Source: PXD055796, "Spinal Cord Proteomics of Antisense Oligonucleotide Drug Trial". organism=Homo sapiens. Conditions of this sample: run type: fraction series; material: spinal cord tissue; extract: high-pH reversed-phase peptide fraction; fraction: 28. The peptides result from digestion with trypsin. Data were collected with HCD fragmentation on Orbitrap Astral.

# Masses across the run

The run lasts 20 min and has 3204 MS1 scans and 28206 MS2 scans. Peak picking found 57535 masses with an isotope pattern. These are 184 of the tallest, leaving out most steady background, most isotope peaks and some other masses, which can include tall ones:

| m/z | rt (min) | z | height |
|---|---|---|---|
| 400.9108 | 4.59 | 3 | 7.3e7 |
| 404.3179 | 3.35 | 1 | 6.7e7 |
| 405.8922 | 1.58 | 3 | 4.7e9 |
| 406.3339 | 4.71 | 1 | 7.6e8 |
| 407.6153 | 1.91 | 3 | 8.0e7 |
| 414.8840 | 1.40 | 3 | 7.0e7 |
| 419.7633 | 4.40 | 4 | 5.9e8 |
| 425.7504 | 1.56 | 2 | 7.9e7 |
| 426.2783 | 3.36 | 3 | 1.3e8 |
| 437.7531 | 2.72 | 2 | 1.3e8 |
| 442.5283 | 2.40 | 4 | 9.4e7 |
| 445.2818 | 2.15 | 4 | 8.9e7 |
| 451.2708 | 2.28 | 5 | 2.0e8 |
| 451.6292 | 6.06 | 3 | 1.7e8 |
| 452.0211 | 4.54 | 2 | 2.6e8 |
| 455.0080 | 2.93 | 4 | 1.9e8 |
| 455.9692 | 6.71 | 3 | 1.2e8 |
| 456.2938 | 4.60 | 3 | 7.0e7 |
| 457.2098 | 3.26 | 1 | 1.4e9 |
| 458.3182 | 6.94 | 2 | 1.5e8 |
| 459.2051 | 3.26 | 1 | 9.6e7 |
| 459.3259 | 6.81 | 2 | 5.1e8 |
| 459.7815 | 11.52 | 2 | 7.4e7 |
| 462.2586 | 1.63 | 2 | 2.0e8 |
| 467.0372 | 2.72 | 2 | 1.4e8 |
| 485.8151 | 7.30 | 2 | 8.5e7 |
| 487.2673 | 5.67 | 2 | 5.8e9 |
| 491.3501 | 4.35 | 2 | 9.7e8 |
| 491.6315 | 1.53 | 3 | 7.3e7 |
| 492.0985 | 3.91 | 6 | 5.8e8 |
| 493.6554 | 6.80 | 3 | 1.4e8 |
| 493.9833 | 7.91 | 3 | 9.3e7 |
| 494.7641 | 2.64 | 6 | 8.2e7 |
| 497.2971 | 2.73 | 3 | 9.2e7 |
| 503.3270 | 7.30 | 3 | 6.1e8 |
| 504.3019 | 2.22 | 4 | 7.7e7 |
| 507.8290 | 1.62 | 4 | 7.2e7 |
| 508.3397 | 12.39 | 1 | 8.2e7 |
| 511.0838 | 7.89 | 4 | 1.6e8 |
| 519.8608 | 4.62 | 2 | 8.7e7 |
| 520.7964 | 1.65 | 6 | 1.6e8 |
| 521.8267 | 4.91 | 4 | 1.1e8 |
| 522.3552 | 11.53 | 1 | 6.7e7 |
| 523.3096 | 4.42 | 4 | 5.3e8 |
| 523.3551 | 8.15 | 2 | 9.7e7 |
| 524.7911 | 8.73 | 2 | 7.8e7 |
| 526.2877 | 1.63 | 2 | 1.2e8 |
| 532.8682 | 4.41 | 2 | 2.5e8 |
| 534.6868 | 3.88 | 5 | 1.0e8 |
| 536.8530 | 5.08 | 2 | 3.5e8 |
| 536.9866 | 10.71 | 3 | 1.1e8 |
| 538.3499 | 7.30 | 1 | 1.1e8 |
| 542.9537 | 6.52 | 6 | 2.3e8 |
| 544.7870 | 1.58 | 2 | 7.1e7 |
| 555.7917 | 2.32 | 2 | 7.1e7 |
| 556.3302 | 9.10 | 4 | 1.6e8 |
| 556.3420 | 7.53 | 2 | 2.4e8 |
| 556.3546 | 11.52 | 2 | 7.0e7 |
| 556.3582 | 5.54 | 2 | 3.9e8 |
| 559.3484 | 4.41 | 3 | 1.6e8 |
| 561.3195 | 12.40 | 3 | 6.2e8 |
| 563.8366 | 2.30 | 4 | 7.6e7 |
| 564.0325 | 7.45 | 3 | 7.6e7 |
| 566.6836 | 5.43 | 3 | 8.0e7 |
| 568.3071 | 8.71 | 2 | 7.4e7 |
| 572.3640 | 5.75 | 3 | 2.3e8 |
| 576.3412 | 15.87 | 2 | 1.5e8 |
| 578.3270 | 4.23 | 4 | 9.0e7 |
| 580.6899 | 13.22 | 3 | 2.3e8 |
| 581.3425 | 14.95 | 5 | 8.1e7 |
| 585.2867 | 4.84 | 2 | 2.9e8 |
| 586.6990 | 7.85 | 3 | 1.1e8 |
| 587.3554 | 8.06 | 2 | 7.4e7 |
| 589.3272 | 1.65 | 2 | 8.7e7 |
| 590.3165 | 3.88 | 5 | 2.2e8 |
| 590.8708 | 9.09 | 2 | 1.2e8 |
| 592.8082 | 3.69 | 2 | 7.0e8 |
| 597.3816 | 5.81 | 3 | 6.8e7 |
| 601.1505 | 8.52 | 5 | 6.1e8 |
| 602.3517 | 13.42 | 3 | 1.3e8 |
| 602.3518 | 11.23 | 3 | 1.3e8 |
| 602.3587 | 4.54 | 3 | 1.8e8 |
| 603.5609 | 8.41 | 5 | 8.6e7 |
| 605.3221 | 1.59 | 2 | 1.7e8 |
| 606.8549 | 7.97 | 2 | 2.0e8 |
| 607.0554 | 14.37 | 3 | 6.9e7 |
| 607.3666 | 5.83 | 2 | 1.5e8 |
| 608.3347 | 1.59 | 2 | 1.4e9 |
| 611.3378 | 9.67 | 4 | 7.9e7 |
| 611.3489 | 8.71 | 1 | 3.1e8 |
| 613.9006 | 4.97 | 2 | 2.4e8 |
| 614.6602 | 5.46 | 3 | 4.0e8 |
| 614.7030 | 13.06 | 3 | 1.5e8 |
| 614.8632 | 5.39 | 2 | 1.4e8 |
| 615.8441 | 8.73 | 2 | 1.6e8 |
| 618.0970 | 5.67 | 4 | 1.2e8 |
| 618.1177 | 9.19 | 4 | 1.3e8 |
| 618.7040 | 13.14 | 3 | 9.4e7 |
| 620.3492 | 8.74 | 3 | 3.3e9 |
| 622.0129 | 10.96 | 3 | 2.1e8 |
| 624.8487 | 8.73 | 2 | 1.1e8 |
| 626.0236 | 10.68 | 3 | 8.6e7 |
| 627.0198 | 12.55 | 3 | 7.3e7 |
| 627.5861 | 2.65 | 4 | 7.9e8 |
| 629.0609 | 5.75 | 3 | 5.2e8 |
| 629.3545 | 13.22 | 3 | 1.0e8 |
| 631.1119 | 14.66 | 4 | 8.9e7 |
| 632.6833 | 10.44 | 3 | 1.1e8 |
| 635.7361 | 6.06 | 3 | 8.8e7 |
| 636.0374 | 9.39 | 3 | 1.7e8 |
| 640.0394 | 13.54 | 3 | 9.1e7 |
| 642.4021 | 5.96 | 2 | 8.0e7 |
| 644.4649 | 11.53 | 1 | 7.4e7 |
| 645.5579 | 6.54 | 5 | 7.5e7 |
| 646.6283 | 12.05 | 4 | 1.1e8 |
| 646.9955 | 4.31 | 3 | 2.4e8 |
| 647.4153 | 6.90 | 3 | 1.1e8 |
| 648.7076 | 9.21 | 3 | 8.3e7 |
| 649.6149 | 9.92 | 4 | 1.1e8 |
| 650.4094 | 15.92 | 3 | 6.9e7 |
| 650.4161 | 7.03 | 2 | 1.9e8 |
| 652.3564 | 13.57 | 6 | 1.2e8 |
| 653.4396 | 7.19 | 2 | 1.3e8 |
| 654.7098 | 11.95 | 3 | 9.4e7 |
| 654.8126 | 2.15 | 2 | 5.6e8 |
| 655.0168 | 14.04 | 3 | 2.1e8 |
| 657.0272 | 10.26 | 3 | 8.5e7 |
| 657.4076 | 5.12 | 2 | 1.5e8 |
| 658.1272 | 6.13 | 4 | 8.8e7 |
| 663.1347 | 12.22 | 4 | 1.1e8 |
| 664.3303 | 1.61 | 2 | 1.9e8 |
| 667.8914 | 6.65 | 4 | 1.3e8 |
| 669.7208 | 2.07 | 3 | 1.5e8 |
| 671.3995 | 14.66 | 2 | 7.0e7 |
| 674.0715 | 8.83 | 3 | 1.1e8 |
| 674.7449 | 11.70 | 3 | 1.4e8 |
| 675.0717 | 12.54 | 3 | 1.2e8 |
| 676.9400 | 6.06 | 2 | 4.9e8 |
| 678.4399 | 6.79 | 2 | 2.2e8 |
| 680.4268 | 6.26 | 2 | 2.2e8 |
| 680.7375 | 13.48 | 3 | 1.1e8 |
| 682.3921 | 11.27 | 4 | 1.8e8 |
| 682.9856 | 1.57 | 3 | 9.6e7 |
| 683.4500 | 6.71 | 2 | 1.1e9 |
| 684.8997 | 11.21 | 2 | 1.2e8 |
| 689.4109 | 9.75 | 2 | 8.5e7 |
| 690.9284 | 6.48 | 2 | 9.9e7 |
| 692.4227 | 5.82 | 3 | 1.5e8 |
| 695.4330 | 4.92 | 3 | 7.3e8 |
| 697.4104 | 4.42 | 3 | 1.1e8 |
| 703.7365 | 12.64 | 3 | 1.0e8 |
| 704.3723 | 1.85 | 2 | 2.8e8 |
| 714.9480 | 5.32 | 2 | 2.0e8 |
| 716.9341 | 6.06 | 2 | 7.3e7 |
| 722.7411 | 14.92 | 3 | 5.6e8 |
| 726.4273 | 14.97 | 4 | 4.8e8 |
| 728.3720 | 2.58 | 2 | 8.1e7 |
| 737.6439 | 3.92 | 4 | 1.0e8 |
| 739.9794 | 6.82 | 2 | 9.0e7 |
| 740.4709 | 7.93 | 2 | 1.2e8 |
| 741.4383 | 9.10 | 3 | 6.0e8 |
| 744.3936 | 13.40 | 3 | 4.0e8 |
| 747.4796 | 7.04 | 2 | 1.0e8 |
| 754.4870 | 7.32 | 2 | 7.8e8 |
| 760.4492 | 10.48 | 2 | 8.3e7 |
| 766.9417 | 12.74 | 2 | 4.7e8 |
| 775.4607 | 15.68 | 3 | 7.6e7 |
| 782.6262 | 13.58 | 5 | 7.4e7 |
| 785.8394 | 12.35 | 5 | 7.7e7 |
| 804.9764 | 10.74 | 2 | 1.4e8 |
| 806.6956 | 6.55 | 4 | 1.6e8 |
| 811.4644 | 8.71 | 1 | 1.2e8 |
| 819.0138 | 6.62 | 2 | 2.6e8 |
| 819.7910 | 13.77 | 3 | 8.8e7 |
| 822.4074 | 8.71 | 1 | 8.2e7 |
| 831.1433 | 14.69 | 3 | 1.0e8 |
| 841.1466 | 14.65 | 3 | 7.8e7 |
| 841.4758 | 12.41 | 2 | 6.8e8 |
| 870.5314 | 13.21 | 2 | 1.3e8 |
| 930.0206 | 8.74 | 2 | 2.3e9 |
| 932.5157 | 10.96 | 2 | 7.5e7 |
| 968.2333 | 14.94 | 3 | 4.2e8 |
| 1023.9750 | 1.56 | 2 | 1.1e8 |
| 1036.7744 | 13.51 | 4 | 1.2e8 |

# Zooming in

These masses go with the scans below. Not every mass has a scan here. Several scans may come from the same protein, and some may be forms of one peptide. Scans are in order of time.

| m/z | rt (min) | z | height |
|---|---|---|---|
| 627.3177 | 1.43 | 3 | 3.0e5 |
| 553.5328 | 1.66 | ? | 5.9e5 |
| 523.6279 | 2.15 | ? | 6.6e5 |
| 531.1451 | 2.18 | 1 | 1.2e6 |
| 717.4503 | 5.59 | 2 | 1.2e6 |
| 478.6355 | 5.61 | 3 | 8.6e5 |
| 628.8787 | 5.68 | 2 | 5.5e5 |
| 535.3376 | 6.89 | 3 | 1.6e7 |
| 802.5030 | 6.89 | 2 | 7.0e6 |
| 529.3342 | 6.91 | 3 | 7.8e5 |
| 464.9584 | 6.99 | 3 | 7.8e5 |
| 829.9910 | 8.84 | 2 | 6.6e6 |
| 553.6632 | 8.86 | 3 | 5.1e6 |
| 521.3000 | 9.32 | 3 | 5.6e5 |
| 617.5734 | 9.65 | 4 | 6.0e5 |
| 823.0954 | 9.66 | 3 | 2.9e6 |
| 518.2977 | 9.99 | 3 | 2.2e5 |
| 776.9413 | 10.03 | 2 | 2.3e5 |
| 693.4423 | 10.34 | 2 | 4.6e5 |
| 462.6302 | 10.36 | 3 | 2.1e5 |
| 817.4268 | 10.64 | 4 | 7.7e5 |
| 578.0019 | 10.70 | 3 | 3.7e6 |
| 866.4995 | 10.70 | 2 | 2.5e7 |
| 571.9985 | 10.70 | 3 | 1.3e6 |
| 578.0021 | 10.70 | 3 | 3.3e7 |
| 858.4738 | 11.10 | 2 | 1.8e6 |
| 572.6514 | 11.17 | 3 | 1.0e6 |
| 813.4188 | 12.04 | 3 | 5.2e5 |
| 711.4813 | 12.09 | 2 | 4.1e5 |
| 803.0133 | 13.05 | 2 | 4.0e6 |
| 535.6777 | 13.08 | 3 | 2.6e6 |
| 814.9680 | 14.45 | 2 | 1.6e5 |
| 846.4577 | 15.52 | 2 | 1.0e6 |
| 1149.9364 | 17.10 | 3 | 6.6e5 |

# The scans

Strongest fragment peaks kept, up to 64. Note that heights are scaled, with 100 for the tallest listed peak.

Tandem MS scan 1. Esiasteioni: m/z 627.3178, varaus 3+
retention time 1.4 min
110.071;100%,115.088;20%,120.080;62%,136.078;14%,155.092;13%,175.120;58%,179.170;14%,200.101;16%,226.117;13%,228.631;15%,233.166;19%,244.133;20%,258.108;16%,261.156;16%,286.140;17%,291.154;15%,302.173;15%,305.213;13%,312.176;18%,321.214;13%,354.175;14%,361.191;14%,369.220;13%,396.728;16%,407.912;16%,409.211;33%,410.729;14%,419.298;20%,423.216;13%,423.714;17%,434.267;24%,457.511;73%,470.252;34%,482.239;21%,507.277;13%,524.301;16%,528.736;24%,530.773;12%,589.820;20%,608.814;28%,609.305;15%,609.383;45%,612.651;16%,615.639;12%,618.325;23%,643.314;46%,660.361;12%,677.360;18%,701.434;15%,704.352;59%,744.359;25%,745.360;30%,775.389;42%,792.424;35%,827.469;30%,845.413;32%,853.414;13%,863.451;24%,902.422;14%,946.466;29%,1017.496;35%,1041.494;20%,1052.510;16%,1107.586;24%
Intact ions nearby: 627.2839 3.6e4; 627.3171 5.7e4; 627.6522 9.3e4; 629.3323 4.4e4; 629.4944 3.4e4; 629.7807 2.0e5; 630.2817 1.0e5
Peaks accounted for: {"y1": 175.12, "y2": 312.18, "y5": 643.31, "y6": 744.36, "y7": 845.41, "y7 2+": 423.22, "y8": 946.47, "y9": 1017.50, "b2": 507.28, "b4 2+": 361.19, "b5": 792.42, "b6": 863.45, "b14 2+": 853.41, "b4-NH3": 704.35, "b5-NH3": 775.39, "b6-NH3 2+": 423.71, "immonium H": 110.07, "tag ion": 305.21}
Ranking:
1. (+304.21)-DSR(+0.98)GAAATTTTTEHR [fair]

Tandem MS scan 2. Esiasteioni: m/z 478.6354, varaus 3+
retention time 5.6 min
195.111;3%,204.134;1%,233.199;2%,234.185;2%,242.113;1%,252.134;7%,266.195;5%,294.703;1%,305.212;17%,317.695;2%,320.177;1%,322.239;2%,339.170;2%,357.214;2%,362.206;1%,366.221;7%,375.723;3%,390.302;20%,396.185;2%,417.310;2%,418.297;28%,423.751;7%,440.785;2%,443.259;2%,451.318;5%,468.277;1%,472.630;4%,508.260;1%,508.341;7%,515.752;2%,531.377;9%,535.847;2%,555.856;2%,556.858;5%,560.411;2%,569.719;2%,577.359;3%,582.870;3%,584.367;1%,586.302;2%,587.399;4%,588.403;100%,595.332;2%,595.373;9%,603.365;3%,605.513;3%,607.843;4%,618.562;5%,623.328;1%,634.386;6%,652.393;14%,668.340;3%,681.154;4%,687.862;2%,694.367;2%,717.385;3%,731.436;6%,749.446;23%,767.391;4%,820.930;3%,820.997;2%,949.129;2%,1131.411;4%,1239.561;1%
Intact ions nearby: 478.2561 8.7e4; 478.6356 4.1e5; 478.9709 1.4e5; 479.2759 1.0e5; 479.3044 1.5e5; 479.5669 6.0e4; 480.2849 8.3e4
Peaks accounted for: {"y1": 451.32, "y2": 508.34, "y3": 595.37, "y4": 652.39, "y5": 749.45, "y6 2+": 423.75, "b1": 418.30, "b2": 531.38, "b3": 588.40, "y3-H2O": 577.36, "y4-H2O": 634.39, "y4-H2O 2+": 317.70, "y5-H2O": 731.44, "y5-H2O 2+": 366.22, "y7-H2O 2+": 443.26, "a1": 390.30, "a3": 560.41, "precursor-H2O 3+": 472.63, "internal PP": 195.11, "internal PGS": 242.11, "internal GPP": 252.13, "internal PPGSG": 396.19, "tag ion": 305.21}
Ranking:
1. (+304.21)-ILGPPGSGK(+304.21) [firm]

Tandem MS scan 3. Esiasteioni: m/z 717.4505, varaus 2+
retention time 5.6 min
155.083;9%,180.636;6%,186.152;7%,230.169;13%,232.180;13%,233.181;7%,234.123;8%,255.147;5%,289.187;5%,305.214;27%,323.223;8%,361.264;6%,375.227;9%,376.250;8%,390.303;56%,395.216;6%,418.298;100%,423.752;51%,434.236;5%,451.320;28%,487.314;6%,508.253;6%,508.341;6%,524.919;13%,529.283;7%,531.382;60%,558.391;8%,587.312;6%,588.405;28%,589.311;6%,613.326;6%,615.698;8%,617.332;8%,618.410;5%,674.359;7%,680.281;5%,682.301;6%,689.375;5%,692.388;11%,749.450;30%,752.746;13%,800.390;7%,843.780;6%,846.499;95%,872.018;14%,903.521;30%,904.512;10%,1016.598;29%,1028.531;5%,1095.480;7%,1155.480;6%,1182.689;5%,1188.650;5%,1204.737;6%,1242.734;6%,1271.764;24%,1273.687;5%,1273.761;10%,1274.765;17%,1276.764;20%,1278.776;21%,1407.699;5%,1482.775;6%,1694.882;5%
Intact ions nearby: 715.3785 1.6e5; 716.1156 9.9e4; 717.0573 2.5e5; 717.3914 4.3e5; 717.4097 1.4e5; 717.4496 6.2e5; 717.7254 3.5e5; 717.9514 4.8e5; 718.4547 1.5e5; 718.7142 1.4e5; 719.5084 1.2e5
The same neutral mass as scan 2, in a different charge state and at about the same time. Shared peaks include that scan's b1, b2, b3, y1, y2, y5 and y6 2+.
Peaks accounted for: {"y1": 451.32, "y2": 508.34, "y5": 749.45, "y5 2+": 375.23, "y6": 846.50, "y6 2+": 423.75, "y7": 903.52, "y8": 1016.60, "b1": 418.30, "b2": 531.38, "b3": 588.41, "a1": 390.30, "internal GP": 155.08, "tag ion": 305.21}
Ranking:
1. (+304.21)-ILGPPGSGK(+304.21) [firm]

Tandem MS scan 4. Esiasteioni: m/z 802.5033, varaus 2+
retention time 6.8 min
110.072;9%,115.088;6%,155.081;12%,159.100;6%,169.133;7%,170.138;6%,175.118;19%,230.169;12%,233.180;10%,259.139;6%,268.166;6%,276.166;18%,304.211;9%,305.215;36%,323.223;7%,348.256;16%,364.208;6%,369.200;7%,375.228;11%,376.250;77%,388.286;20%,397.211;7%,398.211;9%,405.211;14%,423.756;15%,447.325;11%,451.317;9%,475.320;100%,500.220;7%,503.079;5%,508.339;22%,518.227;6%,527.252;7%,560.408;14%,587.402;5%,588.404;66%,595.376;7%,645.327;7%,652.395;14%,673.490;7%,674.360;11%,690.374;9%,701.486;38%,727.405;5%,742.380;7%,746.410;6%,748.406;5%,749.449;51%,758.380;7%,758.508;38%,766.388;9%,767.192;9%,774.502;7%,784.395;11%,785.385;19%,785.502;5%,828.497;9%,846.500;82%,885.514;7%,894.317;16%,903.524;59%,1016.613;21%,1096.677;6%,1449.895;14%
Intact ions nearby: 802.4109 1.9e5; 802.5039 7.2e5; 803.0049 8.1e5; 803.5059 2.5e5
Relative to scan 3, the neutral mass is about 170.11 Da heavier. The peaks in common include scan 3's y1, y2, y5, y5 2+, y6, y6 2+, y7 and y8. Moved by the same mass: scan 3's b1 to 588.40 (b3 here), b2 to 701.49 (b4 here), b3 to 758.51 (b5 here).
Peaks accounted for: {"y1": 451.32, "y2": 508.34, "y3": 595.38, "y4": 652.40, "y5": 749.45, "y5 2+": 375.23, "y6": 846.50, "y6 2+": 423.76, "y7": 903.52, "y8": 1016.61, "b1": 376.25, "b2": 475.32, "b3": 588.40, "b4": 701.49, "b5": 758.51, "b9": 1096.68, "y6-H2O": 828.50, "y7-H2O": 885.51, "a1": 348.26, "a2": 447.33, "a3": 560.41, "a4": 673.49, "internal GP": 155.08, "internal LGP": 268.17, "tag ion": 305.22}
Ranking:
1. (+304.21)-AVILGPPGSGK(+304.21) [firm]

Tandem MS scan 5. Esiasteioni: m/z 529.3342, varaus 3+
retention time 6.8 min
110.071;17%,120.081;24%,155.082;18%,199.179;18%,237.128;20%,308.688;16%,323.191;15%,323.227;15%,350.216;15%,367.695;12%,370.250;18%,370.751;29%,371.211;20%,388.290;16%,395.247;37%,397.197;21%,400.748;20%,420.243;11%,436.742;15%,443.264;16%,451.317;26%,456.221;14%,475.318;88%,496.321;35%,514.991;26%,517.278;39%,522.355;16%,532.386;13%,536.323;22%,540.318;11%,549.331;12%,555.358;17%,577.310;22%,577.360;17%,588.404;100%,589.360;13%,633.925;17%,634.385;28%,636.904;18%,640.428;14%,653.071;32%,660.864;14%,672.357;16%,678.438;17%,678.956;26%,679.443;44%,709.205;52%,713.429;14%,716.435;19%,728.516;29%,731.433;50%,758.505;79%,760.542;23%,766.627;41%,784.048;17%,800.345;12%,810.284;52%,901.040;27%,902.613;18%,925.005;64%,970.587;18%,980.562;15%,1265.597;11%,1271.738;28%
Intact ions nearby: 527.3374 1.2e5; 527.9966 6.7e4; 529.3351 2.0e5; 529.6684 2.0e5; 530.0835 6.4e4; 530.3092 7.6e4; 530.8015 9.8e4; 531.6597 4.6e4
Relative to scan 4, the neutral mass is about 18.01 Da lighter. Recurring here: that scan's b2, b3, b5 and y1. Moved by the same mass: scan 4's y3 to 577.36, y4 to 634.39, y5 to 731.43.
Peaks accounted for: {"y1": 451.32, "y3": 577.36, "y4": 634.39, "y5": 731.43, "y7 2+": 443.26, "b2": 475.32, "b3": 588.40, "b5": 758.51, "y4-H2O 2+": 308.69, "y5-H2O": 713.43}
Ranking:
1. (+304.21)-AVILGPPGS(-18.01)GK(+304.21) [good]

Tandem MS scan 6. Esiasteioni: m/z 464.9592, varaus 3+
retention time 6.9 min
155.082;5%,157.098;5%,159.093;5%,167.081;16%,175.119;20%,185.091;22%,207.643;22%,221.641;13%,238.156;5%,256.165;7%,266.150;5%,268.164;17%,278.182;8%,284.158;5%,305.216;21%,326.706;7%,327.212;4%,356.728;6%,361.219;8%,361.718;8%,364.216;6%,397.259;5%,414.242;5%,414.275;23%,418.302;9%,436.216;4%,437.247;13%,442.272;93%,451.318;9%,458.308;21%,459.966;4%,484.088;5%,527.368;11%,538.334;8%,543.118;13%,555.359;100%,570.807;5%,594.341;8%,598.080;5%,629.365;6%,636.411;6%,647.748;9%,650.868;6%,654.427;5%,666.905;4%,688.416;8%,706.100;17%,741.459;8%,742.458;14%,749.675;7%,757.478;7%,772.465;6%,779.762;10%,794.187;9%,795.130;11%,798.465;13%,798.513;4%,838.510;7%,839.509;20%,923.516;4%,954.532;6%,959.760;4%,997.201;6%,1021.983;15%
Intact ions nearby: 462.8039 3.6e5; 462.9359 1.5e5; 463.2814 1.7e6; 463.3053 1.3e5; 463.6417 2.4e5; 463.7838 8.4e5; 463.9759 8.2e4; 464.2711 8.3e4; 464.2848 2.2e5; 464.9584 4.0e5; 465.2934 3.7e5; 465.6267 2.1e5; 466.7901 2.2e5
Peaks accounted for: {"y1": 175.12, "y4": 458.31, "y6": 654.43, "y7": 741.46, "b1": 442.27, "b1 2+": 221.64, "b2": 555.36, "b2 2+": 278.18, "b3 2+": 326.71, "b5": 838.51, "y5-NH3": 538.33, "b4-H2O 2+": 361.22, "a1": 414.28, "a2": 527.37, "internal PG": 155.08, "internal PS-CO": 157.10, "internal PS-H2O": 167.08, "internal PS": 185.09, "internal PSV-H2O": 266.15, "internal PGL": 268.16, "internal PSV": 284.16, "tag ion": 305.22}
Ranking:
1. (+304.21)-HLPSVPGLLR [firm]

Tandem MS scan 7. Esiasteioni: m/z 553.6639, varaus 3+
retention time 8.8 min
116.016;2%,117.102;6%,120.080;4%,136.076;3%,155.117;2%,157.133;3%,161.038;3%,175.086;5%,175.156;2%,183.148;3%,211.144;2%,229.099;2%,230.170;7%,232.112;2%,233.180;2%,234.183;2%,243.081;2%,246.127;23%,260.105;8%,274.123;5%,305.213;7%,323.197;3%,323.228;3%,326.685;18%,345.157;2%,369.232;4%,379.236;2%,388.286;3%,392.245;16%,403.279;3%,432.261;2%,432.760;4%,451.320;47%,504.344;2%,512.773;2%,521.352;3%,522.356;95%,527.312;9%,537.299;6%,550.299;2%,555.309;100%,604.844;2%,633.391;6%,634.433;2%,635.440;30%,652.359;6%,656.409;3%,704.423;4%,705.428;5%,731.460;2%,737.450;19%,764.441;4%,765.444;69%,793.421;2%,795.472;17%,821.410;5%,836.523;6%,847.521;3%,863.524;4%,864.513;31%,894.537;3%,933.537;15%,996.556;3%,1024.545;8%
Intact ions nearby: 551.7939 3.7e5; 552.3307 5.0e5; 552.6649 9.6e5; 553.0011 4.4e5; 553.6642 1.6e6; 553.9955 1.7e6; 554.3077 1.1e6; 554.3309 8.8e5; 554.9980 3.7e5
Peaks accounted for: {"y1": 451.32, "y2": 522.36, "y3": 635.44, "y4": 795.47, "y5": 894.54, "b1": 392.25, "b2": 555.31, "b3": 652.36, "b4": 765.44, "b5": 864.51, "b6": 1024.55, "y2-H2O": 504.34, "b2-H2O": 537.30, "a2": 527.31, "a4": 737.45, "a5": 836.52, "internal PL-CO": 183.15, "internal PL": 211.14, "internal VC(+57.02)-CO": 232.11, "internal C(+57.02)I-CO": 246.13, "internal VC(+57.02)": 260.11, "internal C(+57.02)I": 274.12, "internal C(+57.02)IA": 345.16, "immonium Y": 136.08, "tag ion": 305.21}
Ranking:
1. (+304.21)-SYPLVC(+57.02)IAK(+304.21) [firm]

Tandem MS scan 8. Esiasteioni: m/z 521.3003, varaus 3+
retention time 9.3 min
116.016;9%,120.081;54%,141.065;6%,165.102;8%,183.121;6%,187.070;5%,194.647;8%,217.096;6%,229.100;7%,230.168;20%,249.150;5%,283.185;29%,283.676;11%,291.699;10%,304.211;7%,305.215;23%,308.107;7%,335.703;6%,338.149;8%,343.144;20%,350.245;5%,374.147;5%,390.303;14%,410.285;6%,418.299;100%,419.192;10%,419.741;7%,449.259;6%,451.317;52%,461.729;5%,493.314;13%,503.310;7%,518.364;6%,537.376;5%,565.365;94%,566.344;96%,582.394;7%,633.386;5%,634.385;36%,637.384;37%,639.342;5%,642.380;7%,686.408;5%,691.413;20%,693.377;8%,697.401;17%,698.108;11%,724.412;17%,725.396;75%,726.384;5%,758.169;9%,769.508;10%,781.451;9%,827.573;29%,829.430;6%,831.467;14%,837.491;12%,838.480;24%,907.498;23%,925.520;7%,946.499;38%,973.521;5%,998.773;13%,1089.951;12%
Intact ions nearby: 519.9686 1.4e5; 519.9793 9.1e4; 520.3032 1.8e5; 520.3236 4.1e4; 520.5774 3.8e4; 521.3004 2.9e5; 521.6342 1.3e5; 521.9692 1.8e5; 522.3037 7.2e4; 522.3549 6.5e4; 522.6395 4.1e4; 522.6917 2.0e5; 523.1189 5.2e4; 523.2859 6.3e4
Peaks accounted for: {"y1": 451.32, "y2": 566.34, "y2 2+": 283.68, "y3": 637.38, "y4": 724.41, "y5": 837.49, "b1": 418.30, "b2": 565.37, "b3": 725.40, "b4": 838.48, "b5": 925.52, "b5-H2O": 907.50, "a1": 390.30, "a2": 537.38, "a3": 697.40, "precursor 2+": 781.45, "internal AD": 187.07, "internal FC(+57.02)": 308.11, "immonium F": 120.08, "tag ion": 305.22}
Ranking:
1. (+304.21)-IFC(+57.02)LSADK(+304.21) [firm]

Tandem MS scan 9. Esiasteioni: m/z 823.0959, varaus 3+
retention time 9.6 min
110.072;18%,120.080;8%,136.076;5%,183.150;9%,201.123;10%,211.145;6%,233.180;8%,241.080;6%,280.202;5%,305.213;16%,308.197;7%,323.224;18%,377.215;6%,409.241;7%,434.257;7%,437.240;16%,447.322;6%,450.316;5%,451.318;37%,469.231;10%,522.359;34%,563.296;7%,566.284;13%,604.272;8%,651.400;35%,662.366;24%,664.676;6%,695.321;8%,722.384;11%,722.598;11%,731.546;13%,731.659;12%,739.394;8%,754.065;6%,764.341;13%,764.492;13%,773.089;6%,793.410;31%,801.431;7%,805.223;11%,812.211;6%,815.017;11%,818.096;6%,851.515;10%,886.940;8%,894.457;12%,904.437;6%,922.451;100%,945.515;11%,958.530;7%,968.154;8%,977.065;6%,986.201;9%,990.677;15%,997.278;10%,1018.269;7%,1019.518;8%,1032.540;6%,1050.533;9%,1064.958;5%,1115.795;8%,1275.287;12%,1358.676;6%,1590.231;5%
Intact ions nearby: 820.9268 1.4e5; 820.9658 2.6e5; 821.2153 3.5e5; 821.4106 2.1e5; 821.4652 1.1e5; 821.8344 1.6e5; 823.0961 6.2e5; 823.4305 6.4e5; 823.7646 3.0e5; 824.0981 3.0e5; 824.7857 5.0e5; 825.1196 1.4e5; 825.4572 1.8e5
Peaks accounted for: {"y1": 451.32, "y2": 522.36, "y3": 651.40, "y4": 764.49, "y5": 851.52, "b1": 434.26, "b2": 563.30, "b3": 662.37, "b4": 793.41, "b5": 922.45, "b6": 1019.52, "b9": 1358.68, "y13-H2O 2+": 894.46, "b5-H2O": 904.44, "internal PL-CO": 183.15, "internal SL": 201.12, "internal PL": 211.15, "internal PPL": 308.20, "internal EPPL": 437.24, "internal PLEE": 469.23, "internal PPLEE": 566.28, "internal PPLEEE": 695.32, "tag ion": 305.21}
Ranking:
1. (+304.21)-EEVMEPPLEEESLEAK(+304.21) [firm]

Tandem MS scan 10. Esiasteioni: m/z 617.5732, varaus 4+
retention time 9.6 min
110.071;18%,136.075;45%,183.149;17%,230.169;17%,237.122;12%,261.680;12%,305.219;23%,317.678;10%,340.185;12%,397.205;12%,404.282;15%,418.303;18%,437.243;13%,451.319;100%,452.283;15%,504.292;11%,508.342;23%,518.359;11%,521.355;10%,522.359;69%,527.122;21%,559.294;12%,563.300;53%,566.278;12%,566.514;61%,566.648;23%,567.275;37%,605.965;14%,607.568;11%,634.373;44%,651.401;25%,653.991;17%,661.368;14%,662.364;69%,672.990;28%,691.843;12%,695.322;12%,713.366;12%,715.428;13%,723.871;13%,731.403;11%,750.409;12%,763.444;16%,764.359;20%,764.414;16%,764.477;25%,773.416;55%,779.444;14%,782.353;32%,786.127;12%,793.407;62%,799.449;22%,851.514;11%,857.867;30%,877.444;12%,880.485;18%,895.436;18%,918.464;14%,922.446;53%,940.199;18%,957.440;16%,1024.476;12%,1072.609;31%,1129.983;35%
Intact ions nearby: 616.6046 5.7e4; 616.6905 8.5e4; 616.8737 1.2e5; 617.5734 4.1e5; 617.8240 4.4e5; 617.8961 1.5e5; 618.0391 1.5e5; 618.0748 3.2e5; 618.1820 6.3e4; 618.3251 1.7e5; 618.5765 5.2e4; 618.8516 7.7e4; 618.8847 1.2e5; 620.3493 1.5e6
Same neutral mass as scan 9, at another charge and at about the same time. Shared peaks include that scan's b3, b4, b5, y1, y2, y3, y4 and y5.
Peaks accounted for: {"y1": 451.32, "y2": 522.36, "y2 2+": 261.68, "y3": 651.40, "y4": 764.48, "y5": 851.51, "y11 2+": 773.42, "b2": 563.30, "b3": 662.36, "b4": 793.41, "b5": 922.45, "y11-H2O 2+": 764.41, "a3": 634.37, "internal PLE": 340.19, "internal PPLEE": 566.28, "internal PPLEEE": 695.32}
Ranking:
1. (+304.21)-EEVMEPPLEEESLEAK(+304.21) [firm]

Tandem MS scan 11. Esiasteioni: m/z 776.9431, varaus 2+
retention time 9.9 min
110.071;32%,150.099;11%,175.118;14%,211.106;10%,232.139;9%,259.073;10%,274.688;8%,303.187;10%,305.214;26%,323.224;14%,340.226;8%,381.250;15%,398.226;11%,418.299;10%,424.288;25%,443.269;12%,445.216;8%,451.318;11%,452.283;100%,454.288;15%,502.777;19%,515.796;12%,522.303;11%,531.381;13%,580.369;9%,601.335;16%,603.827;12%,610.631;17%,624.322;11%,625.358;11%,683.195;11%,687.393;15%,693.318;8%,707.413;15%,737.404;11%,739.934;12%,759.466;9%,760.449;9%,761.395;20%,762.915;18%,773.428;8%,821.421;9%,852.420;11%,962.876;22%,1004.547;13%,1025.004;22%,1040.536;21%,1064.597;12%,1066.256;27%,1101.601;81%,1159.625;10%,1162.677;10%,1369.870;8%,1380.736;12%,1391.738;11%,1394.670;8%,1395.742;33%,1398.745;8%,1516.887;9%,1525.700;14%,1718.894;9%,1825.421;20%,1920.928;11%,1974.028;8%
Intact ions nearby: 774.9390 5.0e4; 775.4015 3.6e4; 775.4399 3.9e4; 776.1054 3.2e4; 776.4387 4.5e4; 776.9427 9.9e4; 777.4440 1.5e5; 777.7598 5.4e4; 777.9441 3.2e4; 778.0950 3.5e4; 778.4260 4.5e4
Peaks accounted for: {"y1": 175.12, "y2": 232.14, "y9": 1004.55, "y9 2+": 502.78, "y10": 1101.60, "b1": 452.28, "a1": 424.29, "internal PGIL": 381.25, "tag ion": 305.21}
Ranking:
1. (+304.21)-FPPGILTQYGR [firm]

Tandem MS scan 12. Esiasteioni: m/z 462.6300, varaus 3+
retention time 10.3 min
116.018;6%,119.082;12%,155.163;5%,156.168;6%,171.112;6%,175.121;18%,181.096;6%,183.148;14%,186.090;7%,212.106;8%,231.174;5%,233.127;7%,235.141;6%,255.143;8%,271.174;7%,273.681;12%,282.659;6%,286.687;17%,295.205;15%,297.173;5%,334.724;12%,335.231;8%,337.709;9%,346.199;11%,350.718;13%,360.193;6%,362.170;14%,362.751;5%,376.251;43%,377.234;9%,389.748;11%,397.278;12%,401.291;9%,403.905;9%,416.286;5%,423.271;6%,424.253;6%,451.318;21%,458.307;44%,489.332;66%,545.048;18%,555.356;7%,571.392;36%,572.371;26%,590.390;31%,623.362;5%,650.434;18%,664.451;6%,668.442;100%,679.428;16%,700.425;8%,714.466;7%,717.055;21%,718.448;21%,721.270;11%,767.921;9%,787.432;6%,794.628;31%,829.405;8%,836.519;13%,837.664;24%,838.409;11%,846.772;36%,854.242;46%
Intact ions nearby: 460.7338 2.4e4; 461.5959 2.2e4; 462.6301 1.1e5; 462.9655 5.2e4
Peaks accounted for: {"y1": 175.12, "y3": 401.29, "y4": 458.31, "y5": 571.39, "y6": 668.44, "y6 2+": 334.72, "b1": 376.25, "b2": 489.33, "b3": 590.39, "b4": 718.45, "y2-NH3": 271.17, "b3-H2O": 572.37, "b4-H2O": 700.43, "internal LG": 171.11, "internal LGLL": 397.28}
Ranking:
1. (+304.21)-ALTQPLGLLR [firm]

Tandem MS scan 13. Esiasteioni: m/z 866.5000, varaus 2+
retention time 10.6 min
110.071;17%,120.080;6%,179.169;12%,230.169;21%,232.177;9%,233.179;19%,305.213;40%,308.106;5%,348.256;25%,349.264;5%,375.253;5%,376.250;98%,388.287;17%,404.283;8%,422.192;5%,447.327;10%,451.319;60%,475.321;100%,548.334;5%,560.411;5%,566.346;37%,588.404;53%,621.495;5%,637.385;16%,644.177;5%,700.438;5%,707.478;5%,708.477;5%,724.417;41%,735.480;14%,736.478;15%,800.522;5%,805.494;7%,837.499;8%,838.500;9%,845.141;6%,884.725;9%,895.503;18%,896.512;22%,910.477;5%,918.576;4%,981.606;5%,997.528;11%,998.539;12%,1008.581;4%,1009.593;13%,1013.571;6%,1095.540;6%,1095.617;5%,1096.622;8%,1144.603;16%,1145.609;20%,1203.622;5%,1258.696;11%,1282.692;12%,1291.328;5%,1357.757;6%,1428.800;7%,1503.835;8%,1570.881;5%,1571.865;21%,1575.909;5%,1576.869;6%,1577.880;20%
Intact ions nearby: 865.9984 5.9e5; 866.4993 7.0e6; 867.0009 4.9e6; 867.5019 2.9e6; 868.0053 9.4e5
Relative to scan 8, the neutral mass is about 170.11 Da heavier. Recurring here: scan 8's y1, y2, y3, y4 and y5. Moved by the same mass: that scan's b1 to 588.40 (b3 here), b2 to 735.48 (b4 here), b3 to 895.50 (b5 here), b4 to 1008.58 (b6 here), b5 to 1095.62 (b7 here).
Peaks accounted for: {"y1": 451.32, "y2": 566.35, "y3": 637.39, "y4": 724.42, "y5": 837.50, "y6": 997.53, "y7": 1144.60, "b1": 376.25, "b2": 475.32, "b3": 588.40, "b4": 735.48, "b5": 895.50, "b6": 1008.58, "b7": 1095.62, "y2-H2O": 548.33, "a1": 348.26, "a2": 447.33, "a3": 560.41, "a4": 707.48, "internal FC(+57.02)": 308.11, "immonium F": 120.08, "tag ion": 305.21, "y5 M+1": 838.50, "y6 M+1": 998.54, "y7 M+1": 1145.61}
Ranking:
1. (+304.21)-AVIFC(+57.02)LSADK(+304.21) [firm]

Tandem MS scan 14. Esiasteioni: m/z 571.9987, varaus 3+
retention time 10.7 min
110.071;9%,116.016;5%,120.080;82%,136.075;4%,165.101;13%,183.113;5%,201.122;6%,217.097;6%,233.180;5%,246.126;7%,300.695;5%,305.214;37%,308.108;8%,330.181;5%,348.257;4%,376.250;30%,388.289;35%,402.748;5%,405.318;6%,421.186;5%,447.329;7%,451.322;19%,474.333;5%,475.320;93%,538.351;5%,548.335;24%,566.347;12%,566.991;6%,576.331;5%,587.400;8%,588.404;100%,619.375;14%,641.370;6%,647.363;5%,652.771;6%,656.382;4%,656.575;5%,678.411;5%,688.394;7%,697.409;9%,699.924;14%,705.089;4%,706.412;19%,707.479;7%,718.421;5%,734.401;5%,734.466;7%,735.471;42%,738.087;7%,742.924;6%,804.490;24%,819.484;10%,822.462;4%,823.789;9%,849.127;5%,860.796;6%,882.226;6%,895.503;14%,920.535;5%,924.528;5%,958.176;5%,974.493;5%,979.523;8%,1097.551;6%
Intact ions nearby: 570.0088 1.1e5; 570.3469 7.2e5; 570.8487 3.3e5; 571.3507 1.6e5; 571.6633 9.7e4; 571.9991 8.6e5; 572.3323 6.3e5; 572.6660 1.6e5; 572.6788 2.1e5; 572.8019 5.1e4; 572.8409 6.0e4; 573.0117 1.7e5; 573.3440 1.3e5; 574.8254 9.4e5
Relative to scan 13, the neutral mass is about 18.01 Da lighter. Recurring here: scan 13's b1, b2, b3, b4, b5 and y1. Moved by the same mass: that scan's y2 to 548.34, y3 to 619.38, y4 to 706.41, y5 to 819.48, y6 to 979.52.
Peaks accounted for: {"y1": 451.32, "y2": 548.34, "y3": 619.38, "y4": 706.41, "y5": 819.48, "y6": 979.52, "b1": 376.25, "b2": 475.32, "b3": 588.40, "b4": 735.47, "b5": 895.50, "y4-H2O": 688.39, "a1": 348.26, "a2": 447.33, "a4": 707.48, "internal LS-H2O": 183.11, "internal LS": 201.12, "internal FC(+57.02)": 308.11, "immonium F": 120.08, "tag ion": 305.21}
Ranking:
1. (+304.21)-AVIFC(+57.02)LSAD(-18.01)K(+304.21) [fair]
2. (+304.21)-AVIFC(+57.02)LS(-18.01)ADK(+304.21) [speculative]
The site of the modification is ambiguous.

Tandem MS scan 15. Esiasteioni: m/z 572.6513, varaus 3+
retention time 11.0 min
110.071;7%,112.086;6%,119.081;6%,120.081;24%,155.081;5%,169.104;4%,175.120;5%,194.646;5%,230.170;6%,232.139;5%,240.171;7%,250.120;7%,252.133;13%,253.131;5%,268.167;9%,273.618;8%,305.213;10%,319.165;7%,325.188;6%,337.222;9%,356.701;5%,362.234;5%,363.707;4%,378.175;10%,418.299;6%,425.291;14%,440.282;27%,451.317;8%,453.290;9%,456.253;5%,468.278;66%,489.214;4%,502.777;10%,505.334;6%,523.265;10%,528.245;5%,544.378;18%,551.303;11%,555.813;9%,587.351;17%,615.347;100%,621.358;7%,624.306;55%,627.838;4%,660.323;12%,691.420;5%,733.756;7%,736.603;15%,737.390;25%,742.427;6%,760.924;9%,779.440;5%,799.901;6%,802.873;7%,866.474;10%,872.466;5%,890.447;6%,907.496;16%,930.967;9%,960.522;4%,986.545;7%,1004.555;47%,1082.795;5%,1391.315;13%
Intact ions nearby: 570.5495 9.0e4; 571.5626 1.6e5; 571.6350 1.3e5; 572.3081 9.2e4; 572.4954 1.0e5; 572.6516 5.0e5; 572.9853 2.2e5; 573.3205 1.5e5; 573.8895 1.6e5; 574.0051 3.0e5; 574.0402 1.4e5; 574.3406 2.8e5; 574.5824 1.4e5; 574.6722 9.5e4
Against scan 11, the neutral mass is about 163.06 Da heavier. Recurring here: scan 11's y1, y2, y9 and y9 2+. Moved by the same mass: scan 11's b1 to 615.35 (b2 here).
Peaks accounted for: {"y1": 175.12, "y2": 232.14, "y4": 523.27, "y5": 624.31, "y6": 737.39, "y8": 907.50, "y9": 1004.56, "y9 2+": 502.78, "y10 2+": 551.30, "b1": 468.28, "b2": 615.35, "b5": 866.47, "y3-NH3": 378.18, "y9-H2O": 986.55, "a1": 440.28, "a2": 587.35, "internal PG": 155.08, "internal PPG": 252.13, "internal PGI": 268.17, "immonium R-NH3": 112.09, "immonium F": 120.08, "tag ion": 305.21}
Ranking:
1. (+304.21)-YFPPGILTQYGR [firm]

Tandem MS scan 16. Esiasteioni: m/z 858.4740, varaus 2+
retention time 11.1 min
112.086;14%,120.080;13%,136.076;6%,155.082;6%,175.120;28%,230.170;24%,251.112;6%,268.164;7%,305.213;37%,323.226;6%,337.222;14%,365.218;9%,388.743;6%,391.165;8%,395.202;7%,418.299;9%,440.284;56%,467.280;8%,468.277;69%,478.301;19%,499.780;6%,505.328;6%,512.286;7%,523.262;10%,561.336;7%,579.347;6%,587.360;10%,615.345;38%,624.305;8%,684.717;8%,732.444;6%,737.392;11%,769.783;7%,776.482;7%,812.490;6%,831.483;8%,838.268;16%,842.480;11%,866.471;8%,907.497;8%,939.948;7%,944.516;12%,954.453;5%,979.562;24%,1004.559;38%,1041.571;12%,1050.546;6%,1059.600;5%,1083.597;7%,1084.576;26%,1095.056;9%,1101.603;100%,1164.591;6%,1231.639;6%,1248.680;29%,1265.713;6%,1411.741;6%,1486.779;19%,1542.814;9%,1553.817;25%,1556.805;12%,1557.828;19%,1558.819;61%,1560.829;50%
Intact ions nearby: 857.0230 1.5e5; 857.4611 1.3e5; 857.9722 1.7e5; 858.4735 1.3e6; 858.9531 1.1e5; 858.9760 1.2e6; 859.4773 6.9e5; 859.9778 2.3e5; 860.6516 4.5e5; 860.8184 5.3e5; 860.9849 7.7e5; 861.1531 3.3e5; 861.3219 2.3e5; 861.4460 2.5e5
The same neutral mass as scan 15, in a different charge state and at about the same time. Recurring here: that scan's b2, b5, y1, y4, y5, y6, y8 and y9.
Peaks accounted for: {"y1": 175.12, "y3": 395.20, "y4": 523.26, "y5": 624.31, "y6": 737.39, "y8": 907.50, "y9": 1004.56, "y10": 1101.60, "y11": 1248.68, "b1": 468.28, "b2": 615.35, "b5": 866.47, "b6": 979.56, "y10-H2O": 1083.60, "y10-NH3": 1084.58, "y11-NH3": 1231.64, "a1": 440.28, "internal PG": 155.08, "internal PGI": 268.16, "internal PPGI": 365.22, "internal PPGIL": 478.30, "internal PPGILT": 579.35, "immonium R-NH3": 112.09, "immonium F": 120.08, "immonium Y": 136.08, "tag ion": 305.21}
Ranking:
1. (+304.21)-YFPPGILTQYGR [firm]

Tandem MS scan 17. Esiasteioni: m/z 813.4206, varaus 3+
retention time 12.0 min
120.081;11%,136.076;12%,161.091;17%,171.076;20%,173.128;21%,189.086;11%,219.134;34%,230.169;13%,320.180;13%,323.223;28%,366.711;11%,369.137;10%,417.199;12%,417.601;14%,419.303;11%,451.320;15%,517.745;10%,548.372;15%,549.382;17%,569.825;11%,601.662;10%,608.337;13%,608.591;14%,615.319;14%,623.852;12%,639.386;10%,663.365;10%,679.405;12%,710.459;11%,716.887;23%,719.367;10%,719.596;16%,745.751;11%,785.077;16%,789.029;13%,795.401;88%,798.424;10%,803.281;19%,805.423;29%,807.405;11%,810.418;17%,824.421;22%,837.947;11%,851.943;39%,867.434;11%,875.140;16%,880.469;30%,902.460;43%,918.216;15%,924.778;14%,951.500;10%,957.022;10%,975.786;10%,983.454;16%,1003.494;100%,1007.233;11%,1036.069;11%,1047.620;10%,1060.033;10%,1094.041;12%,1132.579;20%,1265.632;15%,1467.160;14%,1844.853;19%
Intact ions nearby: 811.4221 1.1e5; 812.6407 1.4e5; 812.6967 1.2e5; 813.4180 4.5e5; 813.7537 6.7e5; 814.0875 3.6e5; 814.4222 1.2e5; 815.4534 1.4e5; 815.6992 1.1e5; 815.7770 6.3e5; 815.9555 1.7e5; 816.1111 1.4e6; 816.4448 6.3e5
Peaks accounted for: {"y2": 219.13, "y3": 320.18, "b4": 805.42, "b10 2+": 795.40, "b11 2+": 851.94, "b12 2+": 902.46, "b14 2+": 1003.49, "b15 2+": 1060.03, "precursor-H2O 3+": 807.41, "internal LTSD": 417.20}
Ranking:
1. (+304.21)-EELEEEQRIELTSDLTSL [good]

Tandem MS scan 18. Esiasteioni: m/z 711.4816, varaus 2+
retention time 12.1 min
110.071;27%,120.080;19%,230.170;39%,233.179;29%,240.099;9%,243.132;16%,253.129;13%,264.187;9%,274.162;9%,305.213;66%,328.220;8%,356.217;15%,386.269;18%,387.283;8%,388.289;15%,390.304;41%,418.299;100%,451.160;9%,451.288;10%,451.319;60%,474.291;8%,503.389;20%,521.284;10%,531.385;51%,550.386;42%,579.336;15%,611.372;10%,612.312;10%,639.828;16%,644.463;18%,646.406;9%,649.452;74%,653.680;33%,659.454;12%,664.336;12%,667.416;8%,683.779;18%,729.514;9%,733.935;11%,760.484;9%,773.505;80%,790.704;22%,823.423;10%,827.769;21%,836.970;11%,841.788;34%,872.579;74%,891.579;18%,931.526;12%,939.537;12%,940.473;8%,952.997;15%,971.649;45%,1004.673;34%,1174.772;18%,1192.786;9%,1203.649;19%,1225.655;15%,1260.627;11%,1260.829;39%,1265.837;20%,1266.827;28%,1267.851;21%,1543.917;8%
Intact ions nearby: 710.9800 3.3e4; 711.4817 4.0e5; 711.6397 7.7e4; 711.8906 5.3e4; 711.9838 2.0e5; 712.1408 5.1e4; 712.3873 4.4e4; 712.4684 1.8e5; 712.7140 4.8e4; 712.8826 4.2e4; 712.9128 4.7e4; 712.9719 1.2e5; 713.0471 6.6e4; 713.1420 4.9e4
Peaks accounted for: {"y1": 451.32, "y2": 550.39, "y3": 649.45, "y5": 891.58, "y6": 1004.67, "b1": 418.30, "b2": 531.39, "b3": 644.46, "b4": 773.51, "b5": 872.58, "b6": 971.65, "y4-H2O": 760.48, "a1": 390.30, "a2": 503.39, "internal LE": 243.13, "internal LLE": 356.22, "tag ion": 305.21}
Ranking:
1. (+304.21)-LLLEVVK(+304.21) [fair]
2. (+304.21)-ILLEVVK(+304.21) [speculative]
I/L variants: identical fragment masses.

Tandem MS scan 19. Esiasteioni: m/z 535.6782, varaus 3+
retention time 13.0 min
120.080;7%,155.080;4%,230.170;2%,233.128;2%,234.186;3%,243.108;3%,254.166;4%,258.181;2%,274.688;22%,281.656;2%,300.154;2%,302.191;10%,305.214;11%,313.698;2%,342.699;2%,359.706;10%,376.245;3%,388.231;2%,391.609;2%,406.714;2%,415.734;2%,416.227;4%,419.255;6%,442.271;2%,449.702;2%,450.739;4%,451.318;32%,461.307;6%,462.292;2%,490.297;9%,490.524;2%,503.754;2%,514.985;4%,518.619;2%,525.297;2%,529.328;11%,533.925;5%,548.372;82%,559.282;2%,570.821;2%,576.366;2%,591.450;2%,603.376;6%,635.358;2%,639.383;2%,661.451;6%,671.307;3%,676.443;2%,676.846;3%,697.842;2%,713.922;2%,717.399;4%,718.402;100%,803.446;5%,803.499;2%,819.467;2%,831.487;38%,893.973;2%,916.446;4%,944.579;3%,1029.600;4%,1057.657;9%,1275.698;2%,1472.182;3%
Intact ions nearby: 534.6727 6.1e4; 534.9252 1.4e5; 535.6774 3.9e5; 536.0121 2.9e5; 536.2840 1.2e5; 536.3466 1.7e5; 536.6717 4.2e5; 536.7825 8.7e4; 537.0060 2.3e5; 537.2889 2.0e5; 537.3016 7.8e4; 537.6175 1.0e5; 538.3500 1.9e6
Peaks accounted for: {"y1": 451.32, "y2": 548.37, "y2 2+": 274.69, "y3": 661.45, "b1": 419.26, "b2": 490.30, "b3": 603.38, "b4": 718.40, "b5": 831.49, "b6": 944.58, "b7": 1057.66, "a2": 462.29, "internal ALD": 300.15, "tag ion": 305.21}
Ranking:
1. (+304.21)-NALDLLLPK(+304.21) [firm]

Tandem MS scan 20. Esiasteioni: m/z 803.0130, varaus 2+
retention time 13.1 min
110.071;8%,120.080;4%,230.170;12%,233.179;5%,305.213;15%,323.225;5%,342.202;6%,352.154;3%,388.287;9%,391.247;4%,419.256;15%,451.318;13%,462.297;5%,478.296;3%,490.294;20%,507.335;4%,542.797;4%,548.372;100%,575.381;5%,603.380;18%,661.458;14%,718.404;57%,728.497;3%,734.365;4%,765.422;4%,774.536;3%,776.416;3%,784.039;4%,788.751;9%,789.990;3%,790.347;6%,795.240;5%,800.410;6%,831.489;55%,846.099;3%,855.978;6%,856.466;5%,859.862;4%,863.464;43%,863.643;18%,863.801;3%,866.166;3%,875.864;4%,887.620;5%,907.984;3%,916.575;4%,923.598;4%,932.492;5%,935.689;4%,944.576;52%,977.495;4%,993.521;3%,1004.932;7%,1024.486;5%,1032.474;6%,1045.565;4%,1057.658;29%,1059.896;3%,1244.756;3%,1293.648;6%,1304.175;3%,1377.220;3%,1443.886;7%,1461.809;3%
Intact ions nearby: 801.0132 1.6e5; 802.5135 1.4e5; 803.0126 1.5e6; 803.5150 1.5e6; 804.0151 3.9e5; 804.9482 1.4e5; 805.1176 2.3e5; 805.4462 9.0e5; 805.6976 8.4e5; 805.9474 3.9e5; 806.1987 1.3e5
The same neutral mass as scan 19, in a different charge state and at about the same time. Recurring here: that scan's b3, b4, b5, b6, b7, y1, y2 and y3.
Peaks accounted for: {"y1": 451.32, "y2": 548.37, "y3": 661.46, "y4": 774.54, "y5": 887.62, "b1": 419.26, "b2": 490.29, "b3": 603.38, "b4": 718.40, "b5": 831.49, "b6": 944.58, "b7": 1057.66, "a2": 462.30, "a3": 575.38, "a6": 916.58, "internal LDL": 342.20, "tag ion": 305.21}
Ranking:
1. (+304.21)-NALDLLLPK(+304.21) [firm]

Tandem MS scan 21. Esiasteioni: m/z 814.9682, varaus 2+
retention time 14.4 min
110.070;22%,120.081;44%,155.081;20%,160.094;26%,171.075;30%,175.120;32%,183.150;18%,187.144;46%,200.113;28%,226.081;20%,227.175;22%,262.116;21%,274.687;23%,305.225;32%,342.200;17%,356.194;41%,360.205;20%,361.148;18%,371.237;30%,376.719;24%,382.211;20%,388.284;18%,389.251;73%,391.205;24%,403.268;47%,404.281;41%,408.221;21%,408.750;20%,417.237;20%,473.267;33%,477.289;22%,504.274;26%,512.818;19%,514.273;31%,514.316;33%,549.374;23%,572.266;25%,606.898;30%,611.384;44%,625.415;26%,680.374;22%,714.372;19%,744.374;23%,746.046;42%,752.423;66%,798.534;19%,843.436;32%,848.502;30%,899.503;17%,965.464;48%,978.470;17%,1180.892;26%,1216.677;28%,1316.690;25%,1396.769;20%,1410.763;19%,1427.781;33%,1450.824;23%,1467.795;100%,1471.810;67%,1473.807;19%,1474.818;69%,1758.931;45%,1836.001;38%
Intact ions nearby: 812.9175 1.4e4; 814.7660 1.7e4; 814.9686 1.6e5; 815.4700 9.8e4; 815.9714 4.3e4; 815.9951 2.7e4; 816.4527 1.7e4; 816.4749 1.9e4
Peaks accounted for: {"y1": 175.12, "y3": 389.25, "y4": 504.27, "b4": 752.42, "b5": 899.50, "y3-H2O": 371.24, "immonium F": 120.08}
Ranking:
1. (+304.21)-YGVQFLLDTLR [good]

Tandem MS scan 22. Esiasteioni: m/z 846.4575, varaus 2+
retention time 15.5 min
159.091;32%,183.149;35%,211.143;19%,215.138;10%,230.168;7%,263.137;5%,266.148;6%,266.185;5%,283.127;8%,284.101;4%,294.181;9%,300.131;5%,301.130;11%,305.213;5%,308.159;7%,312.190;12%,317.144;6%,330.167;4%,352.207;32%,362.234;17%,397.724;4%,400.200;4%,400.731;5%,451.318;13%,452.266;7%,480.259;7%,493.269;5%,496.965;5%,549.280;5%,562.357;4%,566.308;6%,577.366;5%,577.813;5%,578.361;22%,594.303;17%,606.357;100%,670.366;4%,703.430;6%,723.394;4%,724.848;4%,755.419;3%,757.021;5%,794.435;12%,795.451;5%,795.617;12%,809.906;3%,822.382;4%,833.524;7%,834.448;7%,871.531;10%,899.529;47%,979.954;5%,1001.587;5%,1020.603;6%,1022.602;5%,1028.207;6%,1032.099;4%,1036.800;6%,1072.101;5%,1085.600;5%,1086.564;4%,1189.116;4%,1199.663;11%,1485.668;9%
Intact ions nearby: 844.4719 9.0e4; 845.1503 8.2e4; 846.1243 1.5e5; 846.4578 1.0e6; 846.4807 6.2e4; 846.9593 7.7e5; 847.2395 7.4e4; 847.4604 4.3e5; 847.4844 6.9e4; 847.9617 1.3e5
Peaks accounted for: {"y2": 283.13, "y4": 493.27, "y9": 1086.56, "b1": 362.23, "b3": 606.36, "b6": 899.53, "b7": 1085.60, "b8": 1199.66, "a3": 578.36, "a6": 871.53, "internal PPV": 294.18, "internal PIT": 312.19, "internal VWN": 400.20, "internal PPVW": 480.26, "internal PPVWN": 594.30, "immonium W": 159.09, "tag ion": 305.21}
Ranking:
1. (+304.21)-GPFPPVWNPITY [firm]

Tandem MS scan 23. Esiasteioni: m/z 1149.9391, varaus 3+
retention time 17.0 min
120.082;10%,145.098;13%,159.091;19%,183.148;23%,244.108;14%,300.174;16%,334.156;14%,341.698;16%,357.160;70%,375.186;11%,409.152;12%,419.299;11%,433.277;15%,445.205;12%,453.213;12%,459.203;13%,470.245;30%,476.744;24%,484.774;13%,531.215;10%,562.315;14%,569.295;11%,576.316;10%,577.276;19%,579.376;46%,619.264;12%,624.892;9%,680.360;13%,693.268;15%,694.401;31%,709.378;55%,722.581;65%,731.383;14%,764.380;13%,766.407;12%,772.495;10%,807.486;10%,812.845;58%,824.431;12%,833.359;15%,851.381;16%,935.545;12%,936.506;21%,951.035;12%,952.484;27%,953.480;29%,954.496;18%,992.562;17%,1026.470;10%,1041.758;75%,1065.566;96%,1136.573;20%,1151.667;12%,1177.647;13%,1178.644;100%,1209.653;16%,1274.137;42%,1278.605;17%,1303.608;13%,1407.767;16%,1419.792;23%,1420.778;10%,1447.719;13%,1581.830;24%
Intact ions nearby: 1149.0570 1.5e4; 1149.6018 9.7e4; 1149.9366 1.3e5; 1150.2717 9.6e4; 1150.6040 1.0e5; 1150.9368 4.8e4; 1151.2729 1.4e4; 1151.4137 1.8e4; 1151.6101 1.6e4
Peaks accounted for: {"y2": 579.38, "y3": 694.40, "y4": 807.49, "y5": 935.55, "y6": 992.56, "y11": 1581.83, "b1": 433.28, "b2": 562.32, "b3": 709.38, "b4": 766.41, "b5": 952.48, "b6": 1065.57, "b7": 1178.64, "internal PMQ": 357.16, "immonium F": 120.08, "immonium W": 159.09, "b5 M+1": 953.48}
Ranking:
1. (+304.21)-QEFGWLIPMQLMSYPLSEGQLDQK(+304.21) as its M+1 isotope [firm]

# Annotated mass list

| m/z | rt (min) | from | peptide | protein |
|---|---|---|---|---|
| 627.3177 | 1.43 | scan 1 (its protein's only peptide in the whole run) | (+304.21)-DSR(+0.98)GAAATTTTTEHR (uncertain) | WNK1, if the peptide is right (rests on one peptide) |
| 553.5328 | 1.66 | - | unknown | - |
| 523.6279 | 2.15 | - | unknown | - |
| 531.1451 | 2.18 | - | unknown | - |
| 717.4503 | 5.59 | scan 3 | (+304.21)-ILGPPGSGK(+304.21) | AK4 |
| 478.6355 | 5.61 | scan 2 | (+304.21)-ILGPPGSGK(+304.21) | AK4 |
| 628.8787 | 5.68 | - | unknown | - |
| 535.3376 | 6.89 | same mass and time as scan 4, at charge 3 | (+304.21)-AVILGPPGSGK(+304.21) | AK4 |
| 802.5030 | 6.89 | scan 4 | (+304.21)-AVILGPPGSGK(+304.21) | AK4 |
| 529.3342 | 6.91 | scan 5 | (+304.21)-AVILGPPGS(-18.01)GK(+304.21) | AK4 |
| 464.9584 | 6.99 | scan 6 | (+304.21)-HLPSVPGLLR | MAOB |
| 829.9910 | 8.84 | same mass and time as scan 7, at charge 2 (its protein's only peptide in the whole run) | (+304.21)-SYPLVC(+57.02)IAK(+304.21) | CES1 (rests on one peptide) |
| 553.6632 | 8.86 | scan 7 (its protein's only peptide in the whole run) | (+304.21)-SYPLVC(+57.02)IAK(+304.21) | CES1 (rests on one peptide) |
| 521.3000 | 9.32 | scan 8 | (+304.21)-IFC(+57.02)LSADK(+304.21) | DSTN |
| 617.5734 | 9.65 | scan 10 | (+304.21)-EEVMEPPLEEESLEAK(+304.21) | NES |
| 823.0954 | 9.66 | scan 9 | (+304.21)-EEVMEPPLEEESLEAK(+304.21) | NES |
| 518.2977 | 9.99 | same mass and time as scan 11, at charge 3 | (+304.21)-FPPGILTQYGR | MAOB |
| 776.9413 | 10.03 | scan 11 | (+304.21)-FPPGILTQYGR | MAOB |
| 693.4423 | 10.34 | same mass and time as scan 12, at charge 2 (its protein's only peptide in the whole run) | (+304.21)-ALTQPLGLLR | MYADM (rests on one peptide) |
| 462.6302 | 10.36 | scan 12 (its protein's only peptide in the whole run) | (+304.21)-ALTQPLGLLR | MYADM (rests on one peptide) |
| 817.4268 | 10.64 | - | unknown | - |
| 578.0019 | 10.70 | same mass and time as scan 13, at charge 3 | (+304.21)-AVIFC(+57.02)LSADK(+304.21) | DSTN |
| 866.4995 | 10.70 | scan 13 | (+304.21)-AVIFC(+57.02)LSADK(+304.21) | DSTN |
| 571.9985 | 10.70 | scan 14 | (+304.21)-AVIFC(+57.02)LSAD(-18.01)K(+304.21) (site uncertain) | DSTN |
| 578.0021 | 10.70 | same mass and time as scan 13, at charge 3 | (+304.21)-AVIFC(+57.02)LSADK(+304.21) | DSTN |
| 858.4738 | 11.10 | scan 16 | (+304.21)-YFPPGILTQYGR | MAOB |
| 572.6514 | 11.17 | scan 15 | (+304.21)-YFPPGILTQYGR | MAOB |
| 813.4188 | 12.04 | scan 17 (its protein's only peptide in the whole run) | (+304.21)-EELEEEQRIELTSDLTSL | MXRA7 (rests on one peptide) |
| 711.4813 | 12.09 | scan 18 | (+304.21)-LLLEVVK(+304.21) (I or L uncertain) | NBEAL1 (or a close relative) |
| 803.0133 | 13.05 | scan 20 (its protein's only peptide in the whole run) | (+304.21)-NALDLLLPK(+304.21) | ADSL (rests on one peptide) |
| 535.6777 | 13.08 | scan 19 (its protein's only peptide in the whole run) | (+304.21)-NALDLLLPK(+304.21) | ADSL (rests on one peptide) |
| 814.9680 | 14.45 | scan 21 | (+304.21)-YGVQFLLDTLR | NBEAL1 |
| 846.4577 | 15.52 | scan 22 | (+304.21)-GPFPPVWNPITY | MAOB |
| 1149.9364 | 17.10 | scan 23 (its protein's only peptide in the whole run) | (+304.21)-QEFGWLIPMQLMSYPLSEGQLDQK(+304.21) as its M+1 isotope | CES1 (rests on one peptide) |

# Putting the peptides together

- Scans 2, 3, 4 and 5: 2 peptides of Adenylate kinase 4, mitochondrial (AK4, P27144). These scans cover residues 8-18 of its 223 residues.
- Scans 6, 11, 15, 16 and 22: 4 peptides of Amine oxidase [flavin-containing] B (MAOB, P27338). These scans cover residues 101-112, 401-412 and 485-494 of its 520 residues.
- Scans 7 and 23: 2 peptides of Liver carboxylesterase 1 (CES1, P23141). These scans cover residues 353-376 and 385-393 of its 567 residues.
- Scans 8, 13 and 14: 2 peptides of Destrin (DSTN, P60981). These scans cover residues 35-44 of its 165 residues.
- Scans 18 and 21: 2 peptides of Neurobeachin-like protein 1 (NBEAL1, Q6ZS30). These scans cover residues 1040-1050 and 1845-1851 of its 2694 residues. 1 of the peptides could also come from a close relative.